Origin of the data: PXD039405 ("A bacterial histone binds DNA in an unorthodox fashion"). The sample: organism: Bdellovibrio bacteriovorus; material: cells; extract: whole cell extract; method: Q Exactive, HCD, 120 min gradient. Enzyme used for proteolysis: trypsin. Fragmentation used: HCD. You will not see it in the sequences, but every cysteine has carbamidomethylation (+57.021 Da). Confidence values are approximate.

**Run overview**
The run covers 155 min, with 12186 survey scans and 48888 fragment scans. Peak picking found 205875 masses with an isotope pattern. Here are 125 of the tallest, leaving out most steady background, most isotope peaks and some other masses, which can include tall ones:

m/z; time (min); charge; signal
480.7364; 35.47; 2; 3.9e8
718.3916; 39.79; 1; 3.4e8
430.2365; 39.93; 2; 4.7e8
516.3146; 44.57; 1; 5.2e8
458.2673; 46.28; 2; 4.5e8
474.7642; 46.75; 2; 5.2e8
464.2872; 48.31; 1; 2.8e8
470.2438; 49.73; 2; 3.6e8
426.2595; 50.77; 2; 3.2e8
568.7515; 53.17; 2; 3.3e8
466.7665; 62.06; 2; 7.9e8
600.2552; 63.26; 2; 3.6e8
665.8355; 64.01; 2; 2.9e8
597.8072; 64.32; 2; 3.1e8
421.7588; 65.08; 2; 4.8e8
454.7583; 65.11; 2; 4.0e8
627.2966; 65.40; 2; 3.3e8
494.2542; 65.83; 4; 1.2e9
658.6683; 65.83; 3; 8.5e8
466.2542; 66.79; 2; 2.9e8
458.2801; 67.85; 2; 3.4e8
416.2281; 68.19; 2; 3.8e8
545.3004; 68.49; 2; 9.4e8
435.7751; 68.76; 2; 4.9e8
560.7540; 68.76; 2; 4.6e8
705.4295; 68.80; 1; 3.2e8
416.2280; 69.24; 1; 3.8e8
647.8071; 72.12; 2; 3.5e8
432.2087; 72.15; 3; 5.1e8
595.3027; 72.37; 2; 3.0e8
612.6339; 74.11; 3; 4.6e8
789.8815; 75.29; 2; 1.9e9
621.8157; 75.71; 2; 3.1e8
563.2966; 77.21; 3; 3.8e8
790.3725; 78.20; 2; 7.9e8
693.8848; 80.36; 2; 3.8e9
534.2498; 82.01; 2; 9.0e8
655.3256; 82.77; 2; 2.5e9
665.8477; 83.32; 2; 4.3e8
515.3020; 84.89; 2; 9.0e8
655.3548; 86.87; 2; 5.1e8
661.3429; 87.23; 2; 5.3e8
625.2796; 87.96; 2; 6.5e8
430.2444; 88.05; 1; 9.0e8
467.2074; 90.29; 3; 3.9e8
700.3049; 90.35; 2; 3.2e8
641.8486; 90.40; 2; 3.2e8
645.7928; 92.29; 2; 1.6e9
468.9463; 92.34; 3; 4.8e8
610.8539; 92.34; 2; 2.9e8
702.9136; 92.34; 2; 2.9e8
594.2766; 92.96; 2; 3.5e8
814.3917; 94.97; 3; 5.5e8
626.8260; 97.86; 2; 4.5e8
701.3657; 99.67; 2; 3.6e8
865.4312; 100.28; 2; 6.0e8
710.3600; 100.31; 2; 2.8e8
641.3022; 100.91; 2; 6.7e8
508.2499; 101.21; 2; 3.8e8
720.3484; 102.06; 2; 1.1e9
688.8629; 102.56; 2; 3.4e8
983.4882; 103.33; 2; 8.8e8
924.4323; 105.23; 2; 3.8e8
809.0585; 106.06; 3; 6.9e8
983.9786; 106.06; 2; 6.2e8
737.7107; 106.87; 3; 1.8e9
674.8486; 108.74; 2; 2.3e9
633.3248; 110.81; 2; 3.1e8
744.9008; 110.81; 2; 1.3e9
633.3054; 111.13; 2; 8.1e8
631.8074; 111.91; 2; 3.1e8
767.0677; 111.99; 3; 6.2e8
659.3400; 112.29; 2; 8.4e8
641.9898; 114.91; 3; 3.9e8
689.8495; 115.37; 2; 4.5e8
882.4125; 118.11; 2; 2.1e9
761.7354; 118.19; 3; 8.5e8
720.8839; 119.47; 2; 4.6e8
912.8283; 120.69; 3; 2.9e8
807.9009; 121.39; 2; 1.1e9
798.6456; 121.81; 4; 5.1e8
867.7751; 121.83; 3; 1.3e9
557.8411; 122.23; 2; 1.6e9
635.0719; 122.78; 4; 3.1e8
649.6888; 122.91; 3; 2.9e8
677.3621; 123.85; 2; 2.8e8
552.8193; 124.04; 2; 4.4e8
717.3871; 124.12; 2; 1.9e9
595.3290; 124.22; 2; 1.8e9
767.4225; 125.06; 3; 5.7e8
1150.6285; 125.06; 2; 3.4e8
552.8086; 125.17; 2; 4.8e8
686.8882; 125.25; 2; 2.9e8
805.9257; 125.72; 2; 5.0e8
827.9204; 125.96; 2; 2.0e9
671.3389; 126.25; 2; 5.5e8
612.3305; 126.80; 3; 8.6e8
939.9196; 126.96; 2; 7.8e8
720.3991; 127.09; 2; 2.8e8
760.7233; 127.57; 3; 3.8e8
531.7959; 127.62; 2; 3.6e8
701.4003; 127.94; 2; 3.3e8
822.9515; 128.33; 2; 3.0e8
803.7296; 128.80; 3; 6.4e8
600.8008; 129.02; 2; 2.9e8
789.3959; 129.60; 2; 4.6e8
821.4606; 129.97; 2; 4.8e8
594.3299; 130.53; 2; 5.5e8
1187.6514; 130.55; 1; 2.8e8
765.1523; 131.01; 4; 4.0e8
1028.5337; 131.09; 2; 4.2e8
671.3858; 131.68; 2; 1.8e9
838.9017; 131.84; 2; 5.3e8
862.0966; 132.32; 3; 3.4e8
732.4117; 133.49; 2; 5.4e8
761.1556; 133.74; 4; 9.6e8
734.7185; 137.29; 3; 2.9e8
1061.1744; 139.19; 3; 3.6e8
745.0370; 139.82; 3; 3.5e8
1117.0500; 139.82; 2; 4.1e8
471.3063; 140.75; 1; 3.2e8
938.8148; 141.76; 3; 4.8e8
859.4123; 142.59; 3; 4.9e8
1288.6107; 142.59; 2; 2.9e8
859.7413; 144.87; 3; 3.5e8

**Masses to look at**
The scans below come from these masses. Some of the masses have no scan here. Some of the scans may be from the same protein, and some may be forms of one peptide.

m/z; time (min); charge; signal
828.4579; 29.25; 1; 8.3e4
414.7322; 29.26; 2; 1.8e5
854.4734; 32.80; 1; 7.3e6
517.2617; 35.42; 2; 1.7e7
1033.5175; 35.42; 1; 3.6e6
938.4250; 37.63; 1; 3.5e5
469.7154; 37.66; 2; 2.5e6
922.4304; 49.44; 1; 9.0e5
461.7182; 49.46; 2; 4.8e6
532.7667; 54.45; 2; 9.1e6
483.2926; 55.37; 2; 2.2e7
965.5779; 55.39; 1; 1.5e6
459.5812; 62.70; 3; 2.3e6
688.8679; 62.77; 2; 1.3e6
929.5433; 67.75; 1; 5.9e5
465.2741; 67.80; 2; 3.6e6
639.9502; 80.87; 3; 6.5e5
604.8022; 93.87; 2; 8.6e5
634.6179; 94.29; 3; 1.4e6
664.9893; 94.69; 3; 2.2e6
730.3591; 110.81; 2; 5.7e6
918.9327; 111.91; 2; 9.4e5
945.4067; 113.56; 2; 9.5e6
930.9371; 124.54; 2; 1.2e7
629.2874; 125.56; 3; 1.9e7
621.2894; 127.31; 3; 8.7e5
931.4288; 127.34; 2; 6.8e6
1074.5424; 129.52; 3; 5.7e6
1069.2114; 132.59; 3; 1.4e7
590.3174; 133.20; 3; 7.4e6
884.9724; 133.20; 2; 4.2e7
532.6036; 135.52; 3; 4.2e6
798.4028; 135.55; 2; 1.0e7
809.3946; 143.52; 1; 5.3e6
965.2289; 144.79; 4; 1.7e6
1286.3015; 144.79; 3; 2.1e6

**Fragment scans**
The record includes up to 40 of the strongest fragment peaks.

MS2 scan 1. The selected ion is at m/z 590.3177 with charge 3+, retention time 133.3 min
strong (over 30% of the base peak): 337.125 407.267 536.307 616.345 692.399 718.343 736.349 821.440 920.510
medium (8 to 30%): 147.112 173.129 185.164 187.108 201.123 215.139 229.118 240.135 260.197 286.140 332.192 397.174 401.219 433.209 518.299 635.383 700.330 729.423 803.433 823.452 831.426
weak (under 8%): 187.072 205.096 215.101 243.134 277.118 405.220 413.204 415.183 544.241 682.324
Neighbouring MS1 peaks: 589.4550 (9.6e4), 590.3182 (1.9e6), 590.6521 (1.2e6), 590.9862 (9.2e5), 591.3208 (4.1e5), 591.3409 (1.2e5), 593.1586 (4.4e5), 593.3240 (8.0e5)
Assignment: FGLTSTEIVEGVEFLK
Certainty: firm, 99%
Explained peaks: 147.112 = y1 | 260.197 = y2 | 407.267 = y3 | 536.307 = y4 | 635.383 = y5 | 692.399 = y6 | 821.440 = y7 | 920.510 = y8 | 205.096 = b2 | 736.349 = b7 | 518.299 = y4-18 | 803.433 = y7-18 | 401.219 = b4-18 | 718.343 = b7-18 | 831.426 = b8-18 | 187.072 = internal EG | 201.123 = internal VE-28 | 215.139 = internal LT | 229.118 = internal VE | 243.134 = internal EI | 277.118 = internal EF | 286.140 = internal VEG | 415.183 = internal EGVE | 433.209 = internal GVEF

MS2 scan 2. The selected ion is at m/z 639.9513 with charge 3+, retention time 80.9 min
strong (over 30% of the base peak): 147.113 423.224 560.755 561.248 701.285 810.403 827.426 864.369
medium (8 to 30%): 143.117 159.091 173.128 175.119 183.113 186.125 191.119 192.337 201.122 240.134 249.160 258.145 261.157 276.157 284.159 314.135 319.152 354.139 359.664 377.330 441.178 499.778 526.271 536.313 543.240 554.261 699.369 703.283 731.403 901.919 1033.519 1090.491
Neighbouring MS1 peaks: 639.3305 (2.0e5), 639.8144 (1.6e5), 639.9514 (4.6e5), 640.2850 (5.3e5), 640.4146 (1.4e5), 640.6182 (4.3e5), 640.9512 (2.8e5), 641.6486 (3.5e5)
Assignment: TDHSIM[Oxidation]QDM[Oxidation]QYIFEK
Certainty: firm, 99%
Explained peaks: 147.113 = y1 | 276.157 = y2 | 423.224 = y3 | 536.313 = y4 | 699.369 = y5 | 827.426 = y6 | 354.139 = b3 | 441.178 = b4 | 554.261 = b5 | 701.285 = b6 | 258.145 = y2-18 | 810.403 = y6-17 | 173.128 = internal SI-28 | 183.113 = internal SI-18 | 201.122 = internal SI | 261.157 = internal IF

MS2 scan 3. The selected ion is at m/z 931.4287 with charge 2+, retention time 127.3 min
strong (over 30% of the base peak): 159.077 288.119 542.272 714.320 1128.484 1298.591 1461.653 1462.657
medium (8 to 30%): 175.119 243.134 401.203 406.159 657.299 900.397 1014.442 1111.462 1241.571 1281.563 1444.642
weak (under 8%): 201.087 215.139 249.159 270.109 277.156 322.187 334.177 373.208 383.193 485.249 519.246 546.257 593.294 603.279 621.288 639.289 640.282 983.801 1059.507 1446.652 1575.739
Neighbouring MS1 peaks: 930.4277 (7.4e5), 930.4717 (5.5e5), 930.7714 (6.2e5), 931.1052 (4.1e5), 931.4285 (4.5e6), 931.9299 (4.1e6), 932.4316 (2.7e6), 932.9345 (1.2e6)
Assignment: SAELYGINNWGN[Deamidated]GYFR
Certainty: firm, 99%
Explained peaks: 175.119 = y1 | 322.187 = y2 | 485.249 = y3 | 542.272 = y4 | 657.299 = y5 | 714.320 = y6 | 900.397 = y7 | 1014.442 = y8 | 1128.484 = y9 | 1241.571 = y10 | 1298.591 = y11 | 1461.653 = y12 | 159.077 = b2 | 288.119 = b3 | 401.203 = b4 | 621.288 = b6 | 1111.462 = y9-17 | 1281.563 = y11-17 | 270.109 = b3-18 | 383.193 = b4-18 | 546.257 = b5-18 | 603.279 = b6-18 | 373.208 = a4 | 593.294 = a6 | 201.087 = internal AE | 215.139 = internal EL-28 | 243.134 = internal EL | 249.159 = internal LY-28 | 277.156 = internal LY | 334.177 = internal LYG | 1462.657 = y12+i

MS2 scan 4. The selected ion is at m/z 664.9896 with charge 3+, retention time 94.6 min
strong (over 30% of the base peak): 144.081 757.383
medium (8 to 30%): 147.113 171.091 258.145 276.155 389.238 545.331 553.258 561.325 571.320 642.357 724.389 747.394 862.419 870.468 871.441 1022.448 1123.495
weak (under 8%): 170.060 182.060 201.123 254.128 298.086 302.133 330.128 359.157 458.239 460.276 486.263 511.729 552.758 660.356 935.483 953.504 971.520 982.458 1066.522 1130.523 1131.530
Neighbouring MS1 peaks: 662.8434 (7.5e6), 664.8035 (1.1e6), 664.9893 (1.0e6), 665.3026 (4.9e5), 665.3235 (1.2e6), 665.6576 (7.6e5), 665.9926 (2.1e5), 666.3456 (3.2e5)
Assignment: REATLADLTCDSDGVIEK
Certainty: firm, 99%
Explained peaks: 147.113 = y1 | 276.155 = y2 | 389.238 = y3 | 545.331 = y5 | 660.356 = y6 | 747.394 = y7 | 862.419 = y8 | 1022.448 = y9 | 511.729 = y9(2+) | 1123.495 = y10 | 458.239 = b4 | 571.320 = b5 | 642.357 = b6 | 757.383 = b7 | 870.468 = b8 | 971.520 = b9 | 486.263 = b9(2+) | 258.145 = y2-18 | 953.504 = b9-18 | 302.133 = internal EAT | 359.157 = internal SDGV

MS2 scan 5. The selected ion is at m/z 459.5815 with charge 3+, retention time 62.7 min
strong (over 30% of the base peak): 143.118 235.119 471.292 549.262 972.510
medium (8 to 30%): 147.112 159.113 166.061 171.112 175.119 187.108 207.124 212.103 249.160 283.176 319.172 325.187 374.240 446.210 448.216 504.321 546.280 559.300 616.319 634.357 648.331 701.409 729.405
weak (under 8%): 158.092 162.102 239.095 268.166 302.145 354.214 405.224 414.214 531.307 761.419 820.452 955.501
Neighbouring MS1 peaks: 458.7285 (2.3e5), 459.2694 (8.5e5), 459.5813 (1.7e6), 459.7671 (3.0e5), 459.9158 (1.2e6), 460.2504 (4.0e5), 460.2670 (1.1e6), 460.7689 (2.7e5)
Assignment: GIPHPNIVTESGR
Certainty: firm, 99%
Explained peaks: 175.119 = y1 | 319.172 = y3 | 448.216 = y4 | 549.262 = y5 | 648.331 = y6 | 761.419 = y7 | 972.510 = y9 | 171.112 = b2 | 268.166 = b3 | 405.224 = b4 | 616.319 = b6 | 729.405 = b7 | 158.092 = y1-17 | 302.145 = y3-17 | 546.280 = y10-18(2+) | 143.118 = a2 | 701.409 = a7 | 207.124 = internal PH-28 | 212.103 = internal PN | 235.119 = internal PH | 325.187 = internal PNI | 559.300 = internal PHPNI

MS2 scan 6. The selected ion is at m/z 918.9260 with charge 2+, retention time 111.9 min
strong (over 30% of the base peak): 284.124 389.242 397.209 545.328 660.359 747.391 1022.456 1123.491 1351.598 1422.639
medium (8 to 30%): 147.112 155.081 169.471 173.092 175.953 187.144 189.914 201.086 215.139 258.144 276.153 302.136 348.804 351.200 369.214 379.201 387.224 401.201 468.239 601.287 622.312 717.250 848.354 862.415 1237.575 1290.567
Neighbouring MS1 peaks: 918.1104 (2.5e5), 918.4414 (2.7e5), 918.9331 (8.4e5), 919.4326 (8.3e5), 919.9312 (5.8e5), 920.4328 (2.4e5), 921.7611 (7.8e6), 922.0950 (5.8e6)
Against scan 4, this peptide measures about 156.11 Da lighter. The peaks in common include that scan's y2, y3, y5, y6, y7, y8, y9 and y10. Moved by the same mass: scan 4's b4 to 302.136 (b3 here), b7 to 601.287 (b6 here).
Assignment: EATLADLTCDSDGVIEK
Certainty: firm, 99%
Explained peaks: 147.112 = y1 | 276.153 = y2 | 389.242 = y3 | 545.328 = y5 | 660.359 = y6 | 747.391 = y7 | 862.415 = y8 | 1022.456 = y9 | 1123.491 = y10 | 1351.598 = y12 | 1422.639 = y13 | 201.086 = b2 | 302.136 = b3 | 601.287 = b6 | 258.144 = y2-18 | 284.124 = b3-18 | 397.209 = b4-18 | 468.239 = b5-18 | 173.092 = a2 | 187.144 = internal TL-28 | 215.139 = internal TL | 401.201 = internal TLAD

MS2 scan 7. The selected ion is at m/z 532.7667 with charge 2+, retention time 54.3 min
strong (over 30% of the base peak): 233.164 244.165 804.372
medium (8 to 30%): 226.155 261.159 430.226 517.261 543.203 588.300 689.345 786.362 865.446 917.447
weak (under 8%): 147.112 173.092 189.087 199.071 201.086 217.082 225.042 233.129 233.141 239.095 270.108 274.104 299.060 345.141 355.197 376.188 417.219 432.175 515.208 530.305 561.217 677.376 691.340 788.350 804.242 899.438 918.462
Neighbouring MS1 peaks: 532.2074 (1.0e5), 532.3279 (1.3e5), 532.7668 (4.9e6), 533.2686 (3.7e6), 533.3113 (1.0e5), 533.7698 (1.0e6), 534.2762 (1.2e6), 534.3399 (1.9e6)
Assignment: FIDTASGEPK
Certainty: firm, 99%
Explained peaks: 147.112 = y1 | 244.165 = y2 | 430.226 = y4 | 517.261 = y5 | 588.300 = y6 | 689.345 = y7 | 804.372 = y8 | 917.447 = y9 | 261.159 = b2 | 376.188 = b3 | 226.155 = y2-18 | 355.197 = y3-18 | 786.362 = y8-18 | 899.438 = y9-18 | 233.164 = a2 | 173.092 = internal TA | 189.087 = internal DT-28 | 199.071 = internal DT-18 | 217.082 = internal DT | 274.104 = internal SGE | 345.141 = internal ASGE

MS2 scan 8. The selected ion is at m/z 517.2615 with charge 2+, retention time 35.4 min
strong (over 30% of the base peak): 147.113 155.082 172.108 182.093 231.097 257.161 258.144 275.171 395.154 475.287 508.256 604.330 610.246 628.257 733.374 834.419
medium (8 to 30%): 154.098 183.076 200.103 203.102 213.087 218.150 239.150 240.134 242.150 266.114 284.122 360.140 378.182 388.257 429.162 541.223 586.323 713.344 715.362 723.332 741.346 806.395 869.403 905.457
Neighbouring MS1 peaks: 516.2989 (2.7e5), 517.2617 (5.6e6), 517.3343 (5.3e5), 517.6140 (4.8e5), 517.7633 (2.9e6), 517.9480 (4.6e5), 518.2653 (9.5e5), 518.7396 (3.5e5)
Assignment: QATEESIQK
Certainty: firm, 99%
Explained peaks: 147.113 = y1 | 275.171 = y2 | 388.257 = y3 | 475.287 = y4 | 604.330 = y5 | 733.374 = y6 | 834.419 = y7 | 905.457 = y8 | 200.103 = b2 | 257.161 = y2-18 | 258.144 = y2-17 | 586.323 = y5-18 | 715.362 = y6-18 | 182.093 = b2-18 | 183.076 = b2-17 | 284.122 = b3-17 | 541.223 = b5-18 | 628.257 = b6-18 | 741.346 = b7-18 | 869.403 = b8-18 | 172.108 = a2 | 508.256 = parent-18(2+) | 203.102 = internal TE-28 | 213.087 = internal TE-18 | 231.097 = internal TE | 242.150 = internal IQ | 360.140 = internal TEE

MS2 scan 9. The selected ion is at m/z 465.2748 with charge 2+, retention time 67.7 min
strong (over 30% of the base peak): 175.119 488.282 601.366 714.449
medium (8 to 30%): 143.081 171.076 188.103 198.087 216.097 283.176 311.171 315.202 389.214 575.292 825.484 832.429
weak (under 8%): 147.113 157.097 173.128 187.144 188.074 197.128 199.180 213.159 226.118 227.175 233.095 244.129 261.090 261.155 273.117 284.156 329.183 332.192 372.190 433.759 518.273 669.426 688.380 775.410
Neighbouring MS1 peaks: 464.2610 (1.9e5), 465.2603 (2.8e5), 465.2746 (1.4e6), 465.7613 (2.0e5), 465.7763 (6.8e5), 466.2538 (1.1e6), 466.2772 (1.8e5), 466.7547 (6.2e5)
Assignment: NTIIVVDR
Certainty: firm, 99%
Explained peaks: 175.119 = y1 | 389.214 = y3 | 488.282 = y4 | 601.366 = y5 | 714.449 = y6 | 216.097 = b2 | 329.183 = b3 | 273.117 = y2-17 | 372.190 = y3-17 | 198.087 = b2-18 | 311.171 = b3-18 | 188.103 = a2 | 199.180 = internal II-28 | 213.159 = internal IV | 227.175 = internal II
Probable second peptide in the scan: VGSLGWANK (2+), giving 147.113 = y1 | 157.097 = b2 | 244.129 = b3 | 261.155 = y2 | 332.192 = y3 | 518.273 = y4 | 575.292 = y5 | 688.380 = y6 | 775.410 = y7 | 832.429 = y8

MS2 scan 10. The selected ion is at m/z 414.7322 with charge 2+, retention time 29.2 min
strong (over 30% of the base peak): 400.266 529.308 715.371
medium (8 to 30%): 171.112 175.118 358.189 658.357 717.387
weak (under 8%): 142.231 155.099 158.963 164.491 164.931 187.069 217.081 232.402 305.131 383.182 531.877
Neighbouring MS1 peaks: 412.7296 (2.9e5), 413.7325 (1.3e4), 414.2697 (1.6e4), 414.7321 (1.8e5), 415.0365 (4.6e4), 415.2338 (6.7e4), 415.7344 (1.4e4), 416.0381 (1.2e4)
Assignment: LGEEPKR
Certainty: firm, 99%
Explained peaks: 175.118 = y1 | 400.266 = y3 | 529.308 = y4 | 658.357 = y5 | 715.371 = y6 | 358.189 = y6(2+) | 171.112 = b2 | 187.069 = internal GE

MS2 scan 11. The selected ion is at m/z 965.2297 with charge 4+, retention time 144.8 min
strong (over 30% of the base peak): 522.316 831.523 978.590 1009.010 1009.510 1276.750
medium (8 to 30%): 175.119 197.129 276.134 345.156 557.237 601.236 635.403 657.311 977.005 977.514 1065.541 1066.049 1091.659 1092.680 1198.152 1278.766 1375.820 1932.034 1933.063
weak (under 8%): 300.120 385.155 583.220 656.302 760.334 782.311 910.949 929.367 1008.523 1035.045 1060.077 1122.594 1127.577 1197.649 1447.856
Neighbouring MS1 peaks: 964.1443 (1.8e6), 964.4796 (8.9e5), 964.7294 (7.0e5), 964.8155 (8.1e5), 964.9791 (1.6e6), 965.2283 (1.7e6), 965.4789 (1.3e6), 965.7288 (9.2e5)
Assignment: ELCDTYFSNFSVFQSVPDSWAVGQLFPVIPIHR at M+2
Certainty: good, 85%
Explained peaks: 175.119 = y1 | 522.316 = y4 | 635.403 = y5 | 831.523 = y7 | 978.590 = y8 | 1091.659 = y9 | 1276.750 = y11 | 1375.820 = y12 | 1932.034 = y17 | 782.311 = b6 | 929.367 = b7 | 385.155 = b3-18 | 601.236 = b5-18 | 197.129 = internal VP | 276.134 = internal FQ | 300.120 = internal PDS | 345.156 = internal SWA | 557.237 = internal PDSWA | 656.302 = internal PDSWAV | 657.311 = internal PDSWAV+i

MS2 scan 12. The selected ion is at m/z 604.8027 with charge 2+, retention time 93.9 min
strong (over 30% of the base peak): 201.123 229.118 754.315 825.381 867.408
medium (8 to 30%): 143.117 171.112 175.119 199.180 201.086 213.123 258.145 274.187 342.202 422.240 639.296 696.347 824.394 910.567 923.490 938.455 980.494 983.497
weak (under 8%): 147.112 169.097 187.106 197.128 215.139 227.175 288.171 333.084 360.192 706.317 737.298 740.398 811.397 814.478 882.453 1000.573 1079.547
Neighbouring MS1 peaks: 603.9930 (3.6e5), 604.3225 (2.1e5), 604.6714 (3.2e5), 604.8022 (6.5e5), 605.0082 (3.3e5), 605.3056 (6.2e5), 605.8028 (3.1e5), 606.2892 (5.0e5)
Assignment: VELLN[Deamidated]GCFQK
Certainty: firm, 99%
Explained peaks: 147.112 = y1 | 422.240 = y3 | 639.296 = y5 | 754.315 = y6 | 867.408 = y7 | 980.494 = y8 | 229.118 = b2 | 342.202 = b3 | 258.145 = y2-17 | 737.298 = y6-17 | 201.123 = a2 | 199.180 = internal LL-28 | 227.175 = internal LL | 333.084 = internal N[Deamidated]GC

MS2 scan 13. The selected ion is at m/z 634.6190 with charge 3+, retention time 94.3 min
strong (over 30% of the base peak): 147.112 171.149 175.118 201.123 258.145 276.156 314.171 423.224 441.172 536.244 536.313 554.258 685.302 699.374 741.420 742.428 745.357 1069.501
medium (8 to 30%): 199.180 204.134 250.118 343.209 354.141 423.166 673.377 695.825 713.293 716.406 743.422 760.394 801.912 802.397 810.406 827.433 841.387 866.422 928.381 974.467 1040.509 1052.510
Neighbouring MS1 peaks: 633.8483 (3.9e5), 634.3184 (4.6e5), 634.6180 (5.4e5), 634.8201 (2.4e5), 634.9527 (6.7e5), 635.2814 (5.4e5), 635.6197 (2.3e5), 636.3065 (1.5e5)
Relative to scan 2, the neutral mass is about 16.00 Da lighter. The peaks in common include that scan's b4, b5, y1, y2, y3, y4, y5 and y6. Moved by the same mass: scan 2's b6 to 685.302.
Assignment: TDHSIMQDM[Oxidation]QYIFEK
Certainty: firm, 99%
Explained peaks: 147.112 = y1 | 276.156 = y2 | 423.224 = y3 | 536.313 = y4 | 699.374 = y5 | 827.433 = y6 | 974.467 = y7 | 354.141 = b3 | 441.172 = b4 | 554.258 = b5 | 685.302 = b6 | 928.381 = b8 | 258.145 = y2-18 | 810.406 = y6-17 | 423.166 = b4-18 | 536.244 = b5-18 | 201.123 = internal SI

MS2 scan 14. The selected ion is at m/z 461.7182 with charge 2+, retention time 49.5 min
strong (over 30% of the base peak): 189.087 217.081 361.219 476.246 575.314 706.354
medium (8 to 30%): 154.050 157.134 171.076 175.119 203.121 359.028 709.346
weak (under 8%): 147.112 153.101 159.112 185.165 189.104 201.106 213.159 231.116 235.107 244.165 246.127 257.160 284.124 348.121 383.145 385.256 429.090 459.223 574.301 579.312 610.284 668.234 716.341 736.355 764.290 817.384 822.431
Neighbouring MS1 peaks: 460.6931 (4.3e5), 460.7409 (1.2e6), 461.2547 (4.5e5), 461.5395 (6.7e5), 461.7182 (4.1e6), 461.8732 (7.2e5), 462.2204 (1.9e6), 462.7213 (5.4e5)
Assignment: SEMVDSVR
Certainty: firm, 99%
Explained peaks: 175.119 = y1 | 361.219 = y3 | 476.246 = y4 | 575.314 = y5 | 706.354 = y6 | 217.081 = b2 | 348.121 = b3 | 257.160 = y2-17 | 459.223 = y4-17 | 817.384 = y7-18 | 189.087 = a2 | 203.121 = internal MV-28 | 231.116 = internal MV

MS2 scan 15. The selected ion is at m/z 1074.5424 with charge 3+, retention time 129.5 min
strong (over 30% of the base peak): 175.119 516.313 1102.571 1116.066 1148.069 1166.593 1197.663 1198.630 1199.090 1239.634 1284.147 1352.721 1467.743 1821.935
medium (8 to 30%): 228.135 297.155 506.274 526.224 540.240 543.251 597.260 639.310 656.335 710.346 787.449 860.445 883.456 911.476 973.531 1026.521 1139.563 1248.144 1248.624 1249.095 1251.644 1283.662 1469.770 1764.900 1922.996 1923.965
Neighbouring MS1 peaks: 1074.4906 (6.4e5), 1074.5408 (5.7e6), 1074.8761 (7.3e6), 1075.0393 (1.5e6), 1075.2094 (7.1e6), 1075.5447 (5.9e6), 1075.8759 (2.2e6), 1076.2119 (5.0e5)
Assignment: INSAGNVAVTPM[Oxidation]GATGPTVDLHELTQDLLDR
Certainty: firm, 99%
Explained peaks: 175.119 = y1 | 516.313 = y4 | 860.445 = y7 | 973.531 = y8 | 1102.571 = y9 | 1239.634 = y10 | 1352.721 = y11 | 1467.743 = y12 | 1764.900 = y15 | 1821.935 = y16 | 911.476 = y16(2+) | 1922.996 = y17 | 1148.069 = y21(2+) | 1248.144 = y23(2+) | 1283.662 = y24(2+) | 228.135 = b2 | 656.335 = b7 | 1116.066 = y21-64(2+) | 1139.563 = y21-17(2+) | 1251.644 = y24-64(2+) | 297.155 = b3-18 | 540.240 = b6-17 | 639.310 = b7-17 | 710.346 = b8-17

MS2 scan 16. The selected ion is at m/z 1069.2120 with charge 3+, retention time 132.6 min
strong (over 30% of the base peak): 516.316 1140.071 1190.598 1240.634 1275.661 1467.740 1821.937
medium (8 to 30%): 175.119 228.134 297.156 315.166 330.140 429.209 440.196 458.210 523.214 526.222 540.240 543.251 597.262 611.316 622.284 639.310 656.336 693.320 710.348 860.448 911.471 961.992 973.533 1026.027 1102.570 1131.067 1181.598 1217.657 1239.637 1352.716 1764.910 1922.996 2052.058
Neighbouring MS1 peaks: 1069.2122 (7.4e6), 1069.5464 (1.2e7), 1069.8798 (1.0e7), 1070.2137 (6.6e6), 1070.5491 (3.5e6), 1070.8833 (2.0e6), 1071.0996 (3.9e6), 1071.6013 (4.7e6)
Against scan 15, the neutral mass is about 15.99 Da lighter. Shared peaks include that scan's y9, y10, y11, y12, y15, y16, y16(2+) and y17. Moved by the same mass, divided by the ion's charge: that scan's y21(2+) to 1140.071, y24(2+) to 1275.661.
Assignment: INSAGNVAVTPMGATGPTVDLHELTQDLLDR
Certainty: firm, 99%
Explained peaks: 175.119 = y1 | 516.316 = y4 | 860.448 = y7 | 973.533 = y8 | 1102.570 = y9 | 1239.637 = y10 | 1352.716 = y11 | 1467.740 = y12 | 1764.910 = y15 | 1821.937 = y16 | 911.471 = y16(2+) | 1922.996 = y17 | 961.992 = y17(2+) | 1026.027 = y19(2+) | 1140.071 = y21(2+) | 1190.598 = y22(2+) | 1275.661 = y24(2+) | 228.134 = b2 | 315.166 = b3 | 656.336 = b7 | 611.316 = y10-18(2+) | 1131.067 = y21-18(2+) | 1181.598 = y22-18(2+) | 297.156 = b3-18 | 540.240 = b6-17 | 639.310 = b7-17 | 710.348 = b8-17 | 330.140 = internal NSAG | 458.210 = internal PMGAT | 1240.634 = y10+i

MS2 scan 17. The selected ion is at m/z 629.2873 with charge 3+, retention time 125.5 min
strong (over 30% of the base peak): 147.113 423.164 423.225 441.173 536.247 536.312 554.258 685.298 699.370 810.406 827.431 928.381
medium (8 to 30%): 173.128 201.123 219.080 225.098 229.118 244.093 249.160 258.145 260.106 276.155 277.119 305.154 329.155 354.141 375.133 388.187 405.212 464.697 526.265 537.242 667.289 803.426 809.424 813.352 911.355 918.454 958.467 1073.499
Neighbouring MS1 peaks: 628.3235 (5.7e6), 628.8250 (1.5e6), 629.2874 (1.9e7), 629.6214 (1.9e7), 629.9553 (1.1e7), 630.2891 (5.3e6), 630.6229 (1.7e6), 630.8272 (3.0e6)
Relative to scan 13, the neutral mass is about 16.00 Da lighter. Recurring here: scan 13's b6, b8, y1, y2, y3, y4, y5 and y6. Shifted by that mass: that scan's y7 to 958.467.
Assignment: TDHSIMQDMQYIFEK
Certainty: firm, 99%
Explained peaks: 147.113 = y1 | 276.155 = y2 | 423.225 = y3 | 536.312 = y4 | 699.370 = y5 | 827.431 = y6 | 958.467 = y7 | 1073.499 = y8 | 354.141 = b3 | 441.173 = b4 | 554.258 = b5 | 685.298 = b6 | 813.352 = b7 | 928.381 = b8 | 464.697 = b8(2+) | 258.145 = y2-18 | 405.212 = y3-18 | 809.424 = y6-18 | 810.406 = y6-17 | 423.164 = b4-18 | 536.247 = b5-18 | 667.289 = b6-18 | 911.355 = b8-17 | 526.265 = a5 | 173.128 = internal SI-28 | 201.123 = internal SI | 225.098 = internal HS | 244.093 = internal QD | 260.106 = internal MQ | 277.119 = internal FE | 375.133 = internal MQD

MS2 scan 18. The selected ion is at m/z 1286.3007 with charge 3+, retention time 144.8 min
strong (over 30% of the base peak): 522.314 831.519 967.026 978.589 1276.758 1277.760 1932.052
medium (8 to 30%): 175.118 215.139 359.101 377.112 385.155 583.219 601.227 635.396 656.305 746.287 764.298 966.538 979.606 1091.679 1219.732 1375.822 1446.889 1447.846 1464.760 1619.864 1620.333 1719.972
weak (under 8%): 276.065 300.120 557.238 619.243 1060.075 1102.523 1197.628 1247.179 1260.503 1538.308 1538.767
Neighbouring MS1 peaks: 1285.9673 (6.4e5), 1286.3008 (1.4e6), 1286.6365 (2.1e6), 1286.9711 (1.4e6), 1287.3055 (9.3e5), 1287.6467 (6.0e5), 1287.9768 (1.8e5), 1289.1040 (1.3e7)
Assignment: ELCDTYFSNFSVFQ[Deamidated]SVPDSWAVGQLFPVIPIHR
Certainty: tentative, 60%
Could also be: ELCDTYFSN[Deamidated]FSVFQSVPDSWAVGQLFPVIPIHR (speculative, 15%); ELCDTYFSNFSVFQSVPDSWAVGQLFPVIPIHR at M+1 (speculative, 15%)
Deamidation and a 13C precursor both add about 1 Da.
Explained peaks, assuming the first: 175.118 = y1 | 522.314 = y4 | 635.396 = y5 | 831.519 = y7 | 978.589 = y8 | 1091.679 = y9 | 1219.732 = y10 | 1276.758 = y11 | 1375.822 = y12 | 1719.972 = y15 | 1932.052 = y17 | 966.538 = y17(2+) | 1197.628 = y21(2+) | 1247.179 = y22(2+) | 1464.760 = y26(2+) | 1538.308 = y27(2+) | 619.243 = b5 | 385.155 = b3-18 | 601.227 = b5-18 | 764.298 = b6-18 | 1260.503 = b10-17 | 215.139 = a2 | 276.065 = internal CD | 300.120 = internal PDS | 359.101 = internal CDT-18 | 377.112 = internal CDT | 557.238 = internal PDSWA | 656.305 = internal PDSWAV | 1277.760 = y11+i

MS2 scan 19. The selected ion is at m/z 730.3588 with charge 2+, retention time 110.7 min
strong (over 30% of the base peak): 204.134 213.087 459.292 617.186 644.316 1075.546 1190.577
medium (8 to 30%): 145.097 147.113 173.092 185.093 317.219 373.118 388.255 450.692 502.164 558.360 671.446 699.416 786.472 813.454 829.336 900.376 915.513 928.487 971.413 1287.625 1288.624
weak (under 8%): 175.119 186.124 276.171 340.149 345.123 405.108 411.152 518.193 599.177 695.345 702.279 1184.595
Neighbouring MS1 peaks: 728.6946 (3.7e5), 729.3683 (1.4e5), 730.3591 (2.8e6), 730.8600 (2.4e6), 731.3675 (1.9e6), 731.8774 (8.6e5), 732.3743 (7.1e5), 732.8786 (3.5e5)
Assignment: ATPDCEDIVAALGK
Certainty: firm, 99%
Explained peaks: 147.113 = y1 | 204.134 = y2 | 317.219 = y3 | 388.255 = y4 | 459.292 = y5 | 558.360 = y6 | 671.446 = y7 | 786.472 = y8 | 915.513 = y9 | 1075.546 = y10 | 1190.577 = y11 | 1287.625 = y12 | 644.316 = y12(2+) | 173.092 = b2 | 186.124 = y2-18 | 145.097 = a2 | 185.093 = internal PD-28 | 213.087 = internal PD | 373.118 = internal PDC | 405.108 = internal DCE | 518.193 = internal CEDI | 617.186 = internal PDCED | 1288.624 = y12+i

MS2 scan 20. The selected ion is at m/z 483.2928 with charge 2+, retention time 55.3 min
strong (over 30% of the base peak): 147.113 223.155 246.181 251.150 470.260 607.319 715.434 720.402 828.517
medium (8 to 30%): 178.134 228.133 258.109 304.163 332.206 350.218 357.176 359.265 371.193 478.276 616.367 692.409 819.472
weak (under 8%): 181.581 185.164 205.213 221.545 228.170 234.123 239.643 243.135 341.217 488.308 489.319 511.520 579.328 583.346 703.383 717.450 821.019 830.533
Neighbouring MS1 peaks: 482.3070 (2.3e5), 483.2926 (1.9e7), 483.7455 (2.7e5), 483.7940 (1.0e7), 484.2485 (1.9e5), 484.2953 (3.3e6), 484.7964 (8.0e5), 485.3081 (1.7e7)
Assignment: HLVQELVK
Certainty: firm, 99%
Explained peaks: 147.113 = y1 | 246.181 = y2 | 359.265 = y3 | 488.308 = y4 | 616.367 = y5 | 715.434 = y6 | 828.517 = y7 | 251.150 = b2 | 350.218 = b3 | 478.276 = b4 | 239.643 = b4(2+) | 607.319 = b5 | 304.163 = b5(2+) | 720.402 = b6 | 819.472 = b7 | 228.170 = y2-18 | 332.206 = b3-18 | 703.383 = b6-17 | 223.155 = a2 | 579.328 = a5 | 692.409 = a6 | 228.133 = internal VQ | 243.135 = internal EL | 258.109 = internal QE | 341.217 = internal LVQ | 357.176 = internal VQE | 371.193 = internal QEL | 470.260 = internal LVQE

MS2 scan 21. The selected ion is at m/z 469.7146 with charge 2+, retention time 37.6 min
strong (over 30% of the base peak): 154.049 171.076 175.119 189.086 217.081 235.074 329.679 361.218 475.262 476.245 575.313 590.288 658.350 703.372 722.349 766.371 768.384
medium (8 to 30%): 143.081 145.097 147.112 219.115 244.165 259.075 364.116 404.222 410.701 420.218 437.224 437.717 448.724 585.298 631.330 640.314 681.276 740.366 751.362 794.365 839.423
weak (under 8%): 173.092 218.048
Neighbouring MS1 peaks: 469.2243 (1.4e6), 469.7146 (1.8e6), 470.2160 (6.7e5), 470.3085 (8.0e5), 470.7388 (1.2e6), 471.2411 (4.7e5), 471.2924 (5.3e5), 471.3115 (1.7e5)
Compared with scan 14, the neutral mass is about 15.99 Da heavier. Recurring here: scan 14's b2, y1, y3, y4 and y5. Moved by the same mass: that scan's b3 to 364.116, y6 to 722.349.
Assignment: SEM[Oxidation]VDSVR
Certainty: firm, 99%
Explained peaks: 175.119 = y1 | 361.218 = y3 | 476.245 = y4 | 575.313 = y5 | 722.349 = y6 | 217.081 = b2 | 364.116 = b3 | 658.350 = y6-64 | 189.086 = a2 | 437.717 = parent-64(2+)
Probable second peptide in the scan: SM[Oxidation]IDAGATR (2+), giving 235.074 = b2 | 404.222 = y4 | 475.262 = y5 | 590.288 = y6 | 703.372 = y7

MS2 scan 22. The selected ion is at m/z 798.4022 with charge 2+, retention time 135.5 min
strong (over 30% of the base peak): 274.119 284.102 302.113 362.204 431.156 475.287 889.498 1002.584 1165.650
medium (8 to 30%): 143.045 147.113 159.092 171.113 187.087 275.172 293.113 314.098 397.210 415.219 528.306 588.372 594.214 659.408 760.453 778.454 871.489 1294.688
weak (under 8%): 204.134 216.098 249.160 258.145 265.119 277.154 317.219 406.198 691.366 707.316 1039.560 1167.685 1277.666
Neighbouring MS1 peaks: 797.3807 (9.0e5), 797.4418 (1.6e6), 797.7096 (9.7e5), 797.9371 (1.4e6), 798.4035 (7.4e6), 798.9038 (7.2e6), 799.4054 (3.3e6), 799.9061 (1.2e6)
Assignment: DWEYIETAILSQK
Certainty: firm, 99%
Explained peaks: 147.113 = y1 | 275.172 = y2 | 362.204 = y3 | 475.287 = y4 | 588.372 = y5 | 659.408 = y6 | 760.453 = y7 | 889.498 = y8 | 1002.584 = y9 | 1165.650 = y10 | 1294.688 = y11 | 302.113 = b2 | 431.156 = b3 | 594.214 = b4 | 258.145 = y2-17 | 871.489 = y8-18 | 1277.666 = y11-17 | 284.102 = b2-18 | 274.119 = a2 | 216.098 = internal SQ | 249.160 = internal YI-28 | 265.119 = internal EY-28 | 277.154 = internal YI | 293.113 = internal EY | 406.198 = internal EYI | 415.219 = internal IETA | 159.092 = imm W

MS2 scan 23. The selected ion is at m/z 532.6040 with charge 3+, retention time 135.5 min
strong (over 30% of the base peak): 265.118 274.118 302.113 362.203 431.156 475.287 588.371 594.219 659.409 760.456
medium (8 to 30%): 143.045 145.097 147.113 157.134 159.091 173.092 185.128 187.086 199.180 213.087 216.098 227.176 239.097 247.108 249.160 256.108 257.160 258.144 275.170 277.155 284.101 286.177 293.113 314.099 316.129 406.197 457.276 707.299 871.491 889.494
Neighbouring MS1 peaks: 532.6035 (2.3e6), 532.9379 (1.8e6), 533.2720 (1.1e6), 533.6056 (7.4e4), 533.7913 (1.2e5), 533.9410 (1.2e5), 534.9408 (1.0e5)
Same neutral mass as scan 22, at another charge and at about the same time. The peaks in common include scan 22's y1, y2, y3, y4, y5, y6, y7 and y8.
Assignment: DWEYIETAILSQK
Certainty: firm, 99%
Explained peaks: 147.113 = y1 | 275.170 = y2 | 362.203 = y3 | 475.287 = y4 | 588.371 = y5 | 659.409 = y6 | 760.456 = y7 | 889.494 = y8 | 302.113 = b2 | 431.156 = b3 | 594.219 = b4 | 707.299 = b5 | 257.160 = y2-18 | 258.144 = y2-17 | 173.092 = y3-17(2+) | 457.276 = y4-18 | 286.177 = y5-17(2+) | 871.491 = y8-18 | 284.101 = b2-18 | 274.118 = a2 | 157.134 = internal AI-28 | 185.128 = internal AI | 199.180 = internal IL-28 | 216.098 = internal SQ | 227.176 = internal IL | 249.160 = internal YI-28 | 265.118 = internal EY-28 | 277.155 = internal YI | 293.113 = internal EY | 316.129 = internal WE | 406.197 = internal EYI | 159.091 = imm W

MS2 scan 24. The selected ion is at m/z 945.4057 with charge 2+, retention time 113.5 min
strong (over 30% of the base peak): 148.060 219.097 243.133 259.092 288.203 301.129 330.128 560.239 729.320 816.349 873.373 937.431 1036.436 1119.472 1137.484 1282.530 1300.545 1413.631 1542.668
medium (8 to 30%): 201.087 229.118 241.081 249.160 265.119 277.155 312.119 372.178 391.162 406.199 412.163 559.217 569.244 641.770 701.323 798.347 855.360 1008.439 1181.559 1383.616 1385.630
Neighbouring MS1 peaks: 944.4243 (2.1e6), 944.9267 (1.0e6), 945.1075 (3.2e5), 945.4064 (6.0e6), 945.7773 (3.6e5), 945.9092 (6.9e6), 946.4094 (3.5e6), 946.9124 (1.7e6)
Assignment: HYEEGLSGYTYLEEAE
Certainty: firm, 99%
Explained peaks: 148.060 = y1 | 219.097 = y2 | 301.129 = b2 | 559.217 = b4 | 729.320 = b6 | 816.349 = b7 | 873.373 = b8 | 1036.436 = b9 | 1137.484 = b10 | 569.244 = b10(2+) | 1300.545 = b11 | 1413.631 = b12 | 1542.668 = b13 | 201.087 = y2-18 | 330.128 = y3-18 | 412.163 = b3-18 | 798.347 = b7-18 | 855.360 = b8-18 | 1119.472 = b10-18 | 560.239 = b10-18(2+) | 1282.530 = b11-18 | 641.770 = b11-18(2+) | 701.323 = a6 | 1008.439 = a9 | 1385.630 = a12 | 241.081 = internal EE-18 | 243.133 = internal LE | 249.160 = internal YL-28 | 259.092 = internal EE | 265.119 = internal YT | 277.155 = internal YL | 372.178 = internal LEE | 406.199 = internal YLE

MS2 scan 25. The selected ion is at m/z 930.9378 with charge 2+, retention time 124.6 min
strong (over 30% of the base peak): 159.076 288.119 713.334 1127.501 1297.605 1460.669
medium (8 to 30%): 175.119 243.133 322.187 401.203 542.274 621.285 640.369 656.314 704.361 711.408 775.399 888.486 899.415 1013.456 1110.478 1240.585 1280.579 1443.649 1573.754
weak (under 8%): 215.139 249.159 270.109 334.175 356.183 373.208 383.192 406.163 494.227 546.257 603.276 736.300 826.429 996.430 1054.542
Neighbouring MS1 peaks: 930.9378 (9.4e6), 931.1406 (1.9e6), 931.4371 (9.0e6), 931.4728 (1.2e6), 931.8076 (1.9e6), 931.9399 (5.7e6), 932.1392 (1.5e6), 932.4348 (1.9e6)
Against scan 3, the neutral mass is about 0.98 Da lighter. Recurring here: scan 3's b2, b3, b4, b6, y1, y2 and y4. Shifted by that mass: scan 3's y5 to 656.314, y6 to 713.334, y7 to 899.415, y8 to 1013.456, y9 to 1127.501.
Assignment: SAELYGINNWGNGYFR
Certainty: firm, 99%
Explained peaks: 175.119 = y1 | 322.187 = y2 | 542.274 = y4 | 656.314 = y5 | 713.334 = y6 | 899.415 = y7 | 1013.456 = y8 | 1127.501 = y9 | 1240.585 = y10 | 1297.605 = y11 | 1460.669 = y12 | 1573.754 = y13 | 159.076 = b2 | 288.119 = b3 | 401.203 = b4 | 621.285 = b6 | 996.430 = y8-17 | 1110.478 = y9-17 | 1280.579 = y11-17 | 1443.649 = y12-17 | 270.109 = b3-18 | 383.192 = b4-18 | 546.257 = b5-18 | 603.276 = b6-18 | 373.208 = a4 | 215.139 = internal EL-28 | 243.133 = internal EL | 334.175 = internal LYG
Probable second peptide in the scan: AGTEMVM[Oxidation]PGDKIEVSVELIAPIAM[Oxidation]EK (3+), giving 494.227 = y4 | 704.361 = y6 | 736.300 = b7 | 775.399 = y7 | 888.486 = y8

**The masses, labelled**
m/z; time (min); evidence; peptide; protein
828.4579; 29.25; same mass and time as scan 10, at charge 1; LGEEPKR; speA
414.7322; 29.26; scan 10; LGEEPKR; speA
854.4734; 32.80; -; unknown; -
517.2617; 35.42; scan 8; QATEESIQK; speA
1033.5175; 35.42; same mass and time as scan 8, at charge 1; QATEESIQK; speA
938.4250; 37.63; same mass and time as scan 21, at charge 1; SEM[Oxidation]VDSVR; speA
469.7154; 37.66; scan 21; SEM[Oxidation]VDSVR; speA
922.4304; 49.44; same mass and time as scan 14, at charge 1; SEMVDSVR; speA
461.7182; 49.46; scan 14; SEMVDSVR; speA
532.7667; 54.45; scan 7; FIDTASGEPK; speA
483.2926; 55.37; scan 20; HLVQELVK; speA
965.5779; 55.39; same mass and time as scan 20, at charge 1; HLVQELVK; speA
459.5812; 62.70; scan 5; GIPHPNIVTESGR; speA
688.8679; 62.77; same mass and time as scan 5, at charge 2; GIPHPNIVTESGR; speA
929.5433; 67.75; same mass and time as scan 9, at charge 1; NTIIVVDR; speA
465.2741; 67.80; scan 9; NTIIVVDR; speA
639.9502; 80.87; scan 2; TDHSIM[Oxidation]QDM[Oxidation]QYIFEK; speA
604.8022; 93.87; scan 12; VELLN[Deamidated]GCFQK; speA
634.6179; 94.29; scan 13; TDHSIMQDM[Oxidation]QYIFEK; speA
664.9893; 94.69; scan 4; REATLADLTCDSDGVIEK; speA
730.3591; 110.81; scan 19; ATPDCEDIVAALGK; speA
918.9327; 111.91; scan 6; EATLADLTCDSDGVIEK; speA
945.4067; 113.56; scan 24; HYEEGLSGYTYLEEAE; speA
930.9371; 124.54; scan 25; SAELYGINNWGNGYFR; speA
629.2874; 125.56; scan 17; TDHSIMQDMQYIFEK; speA
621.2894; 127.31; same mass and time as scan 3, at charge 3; SAELYGINNWGN[Deamidated]GYFR; speA
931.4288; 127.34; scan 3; SAELYGINNWGN[Deamidated]GYFR; speA
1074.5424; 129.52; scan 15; INSAGNVAVTPM[Oxidation]GATGPTVDLHELTQDLLDR; speA
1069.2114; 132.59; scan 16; INSAGNVAVTPMGATGPTVDLHELTQDLLDR; speA
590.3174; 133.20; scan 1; FGLTSTEIVEGVEFLK; speA
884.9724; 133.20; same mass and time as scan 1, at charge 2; FGLTSTEIVEGVEFLK; speA
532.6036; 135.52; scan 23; DWEYIETAILSQK; speA
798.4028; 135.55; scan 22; DWEYIETAILSQK; speA
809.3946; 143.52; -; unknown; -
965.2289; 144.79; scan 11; ELCDTYFSNFSVFQSVPDSWAVGQLFPVIPIHR at M+2; speA
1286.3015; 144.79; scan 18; ELCDTYFSNFSVFQ[Deamidated]SVPDSWAVGQLFPVIPIHR (uncertain); speA

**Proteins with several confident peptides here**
- Scans 1, 2, 3, 4, 5, 6, 7, 8, 9, 10, 11, 12, 13, 14, 15, 16, 17, 18, 19, 20, 21, 22, 23, 24 and 25: 18 peptides of Biosynthetic arginine decarboxylase (speA, Q6MQU4). These scans cover residues 37-83, 101-110, 134-141, 179-191, 195-202, 246-261, 353-365, 396-410, 464-544, 617-633 and 647-662 of its 662 residues.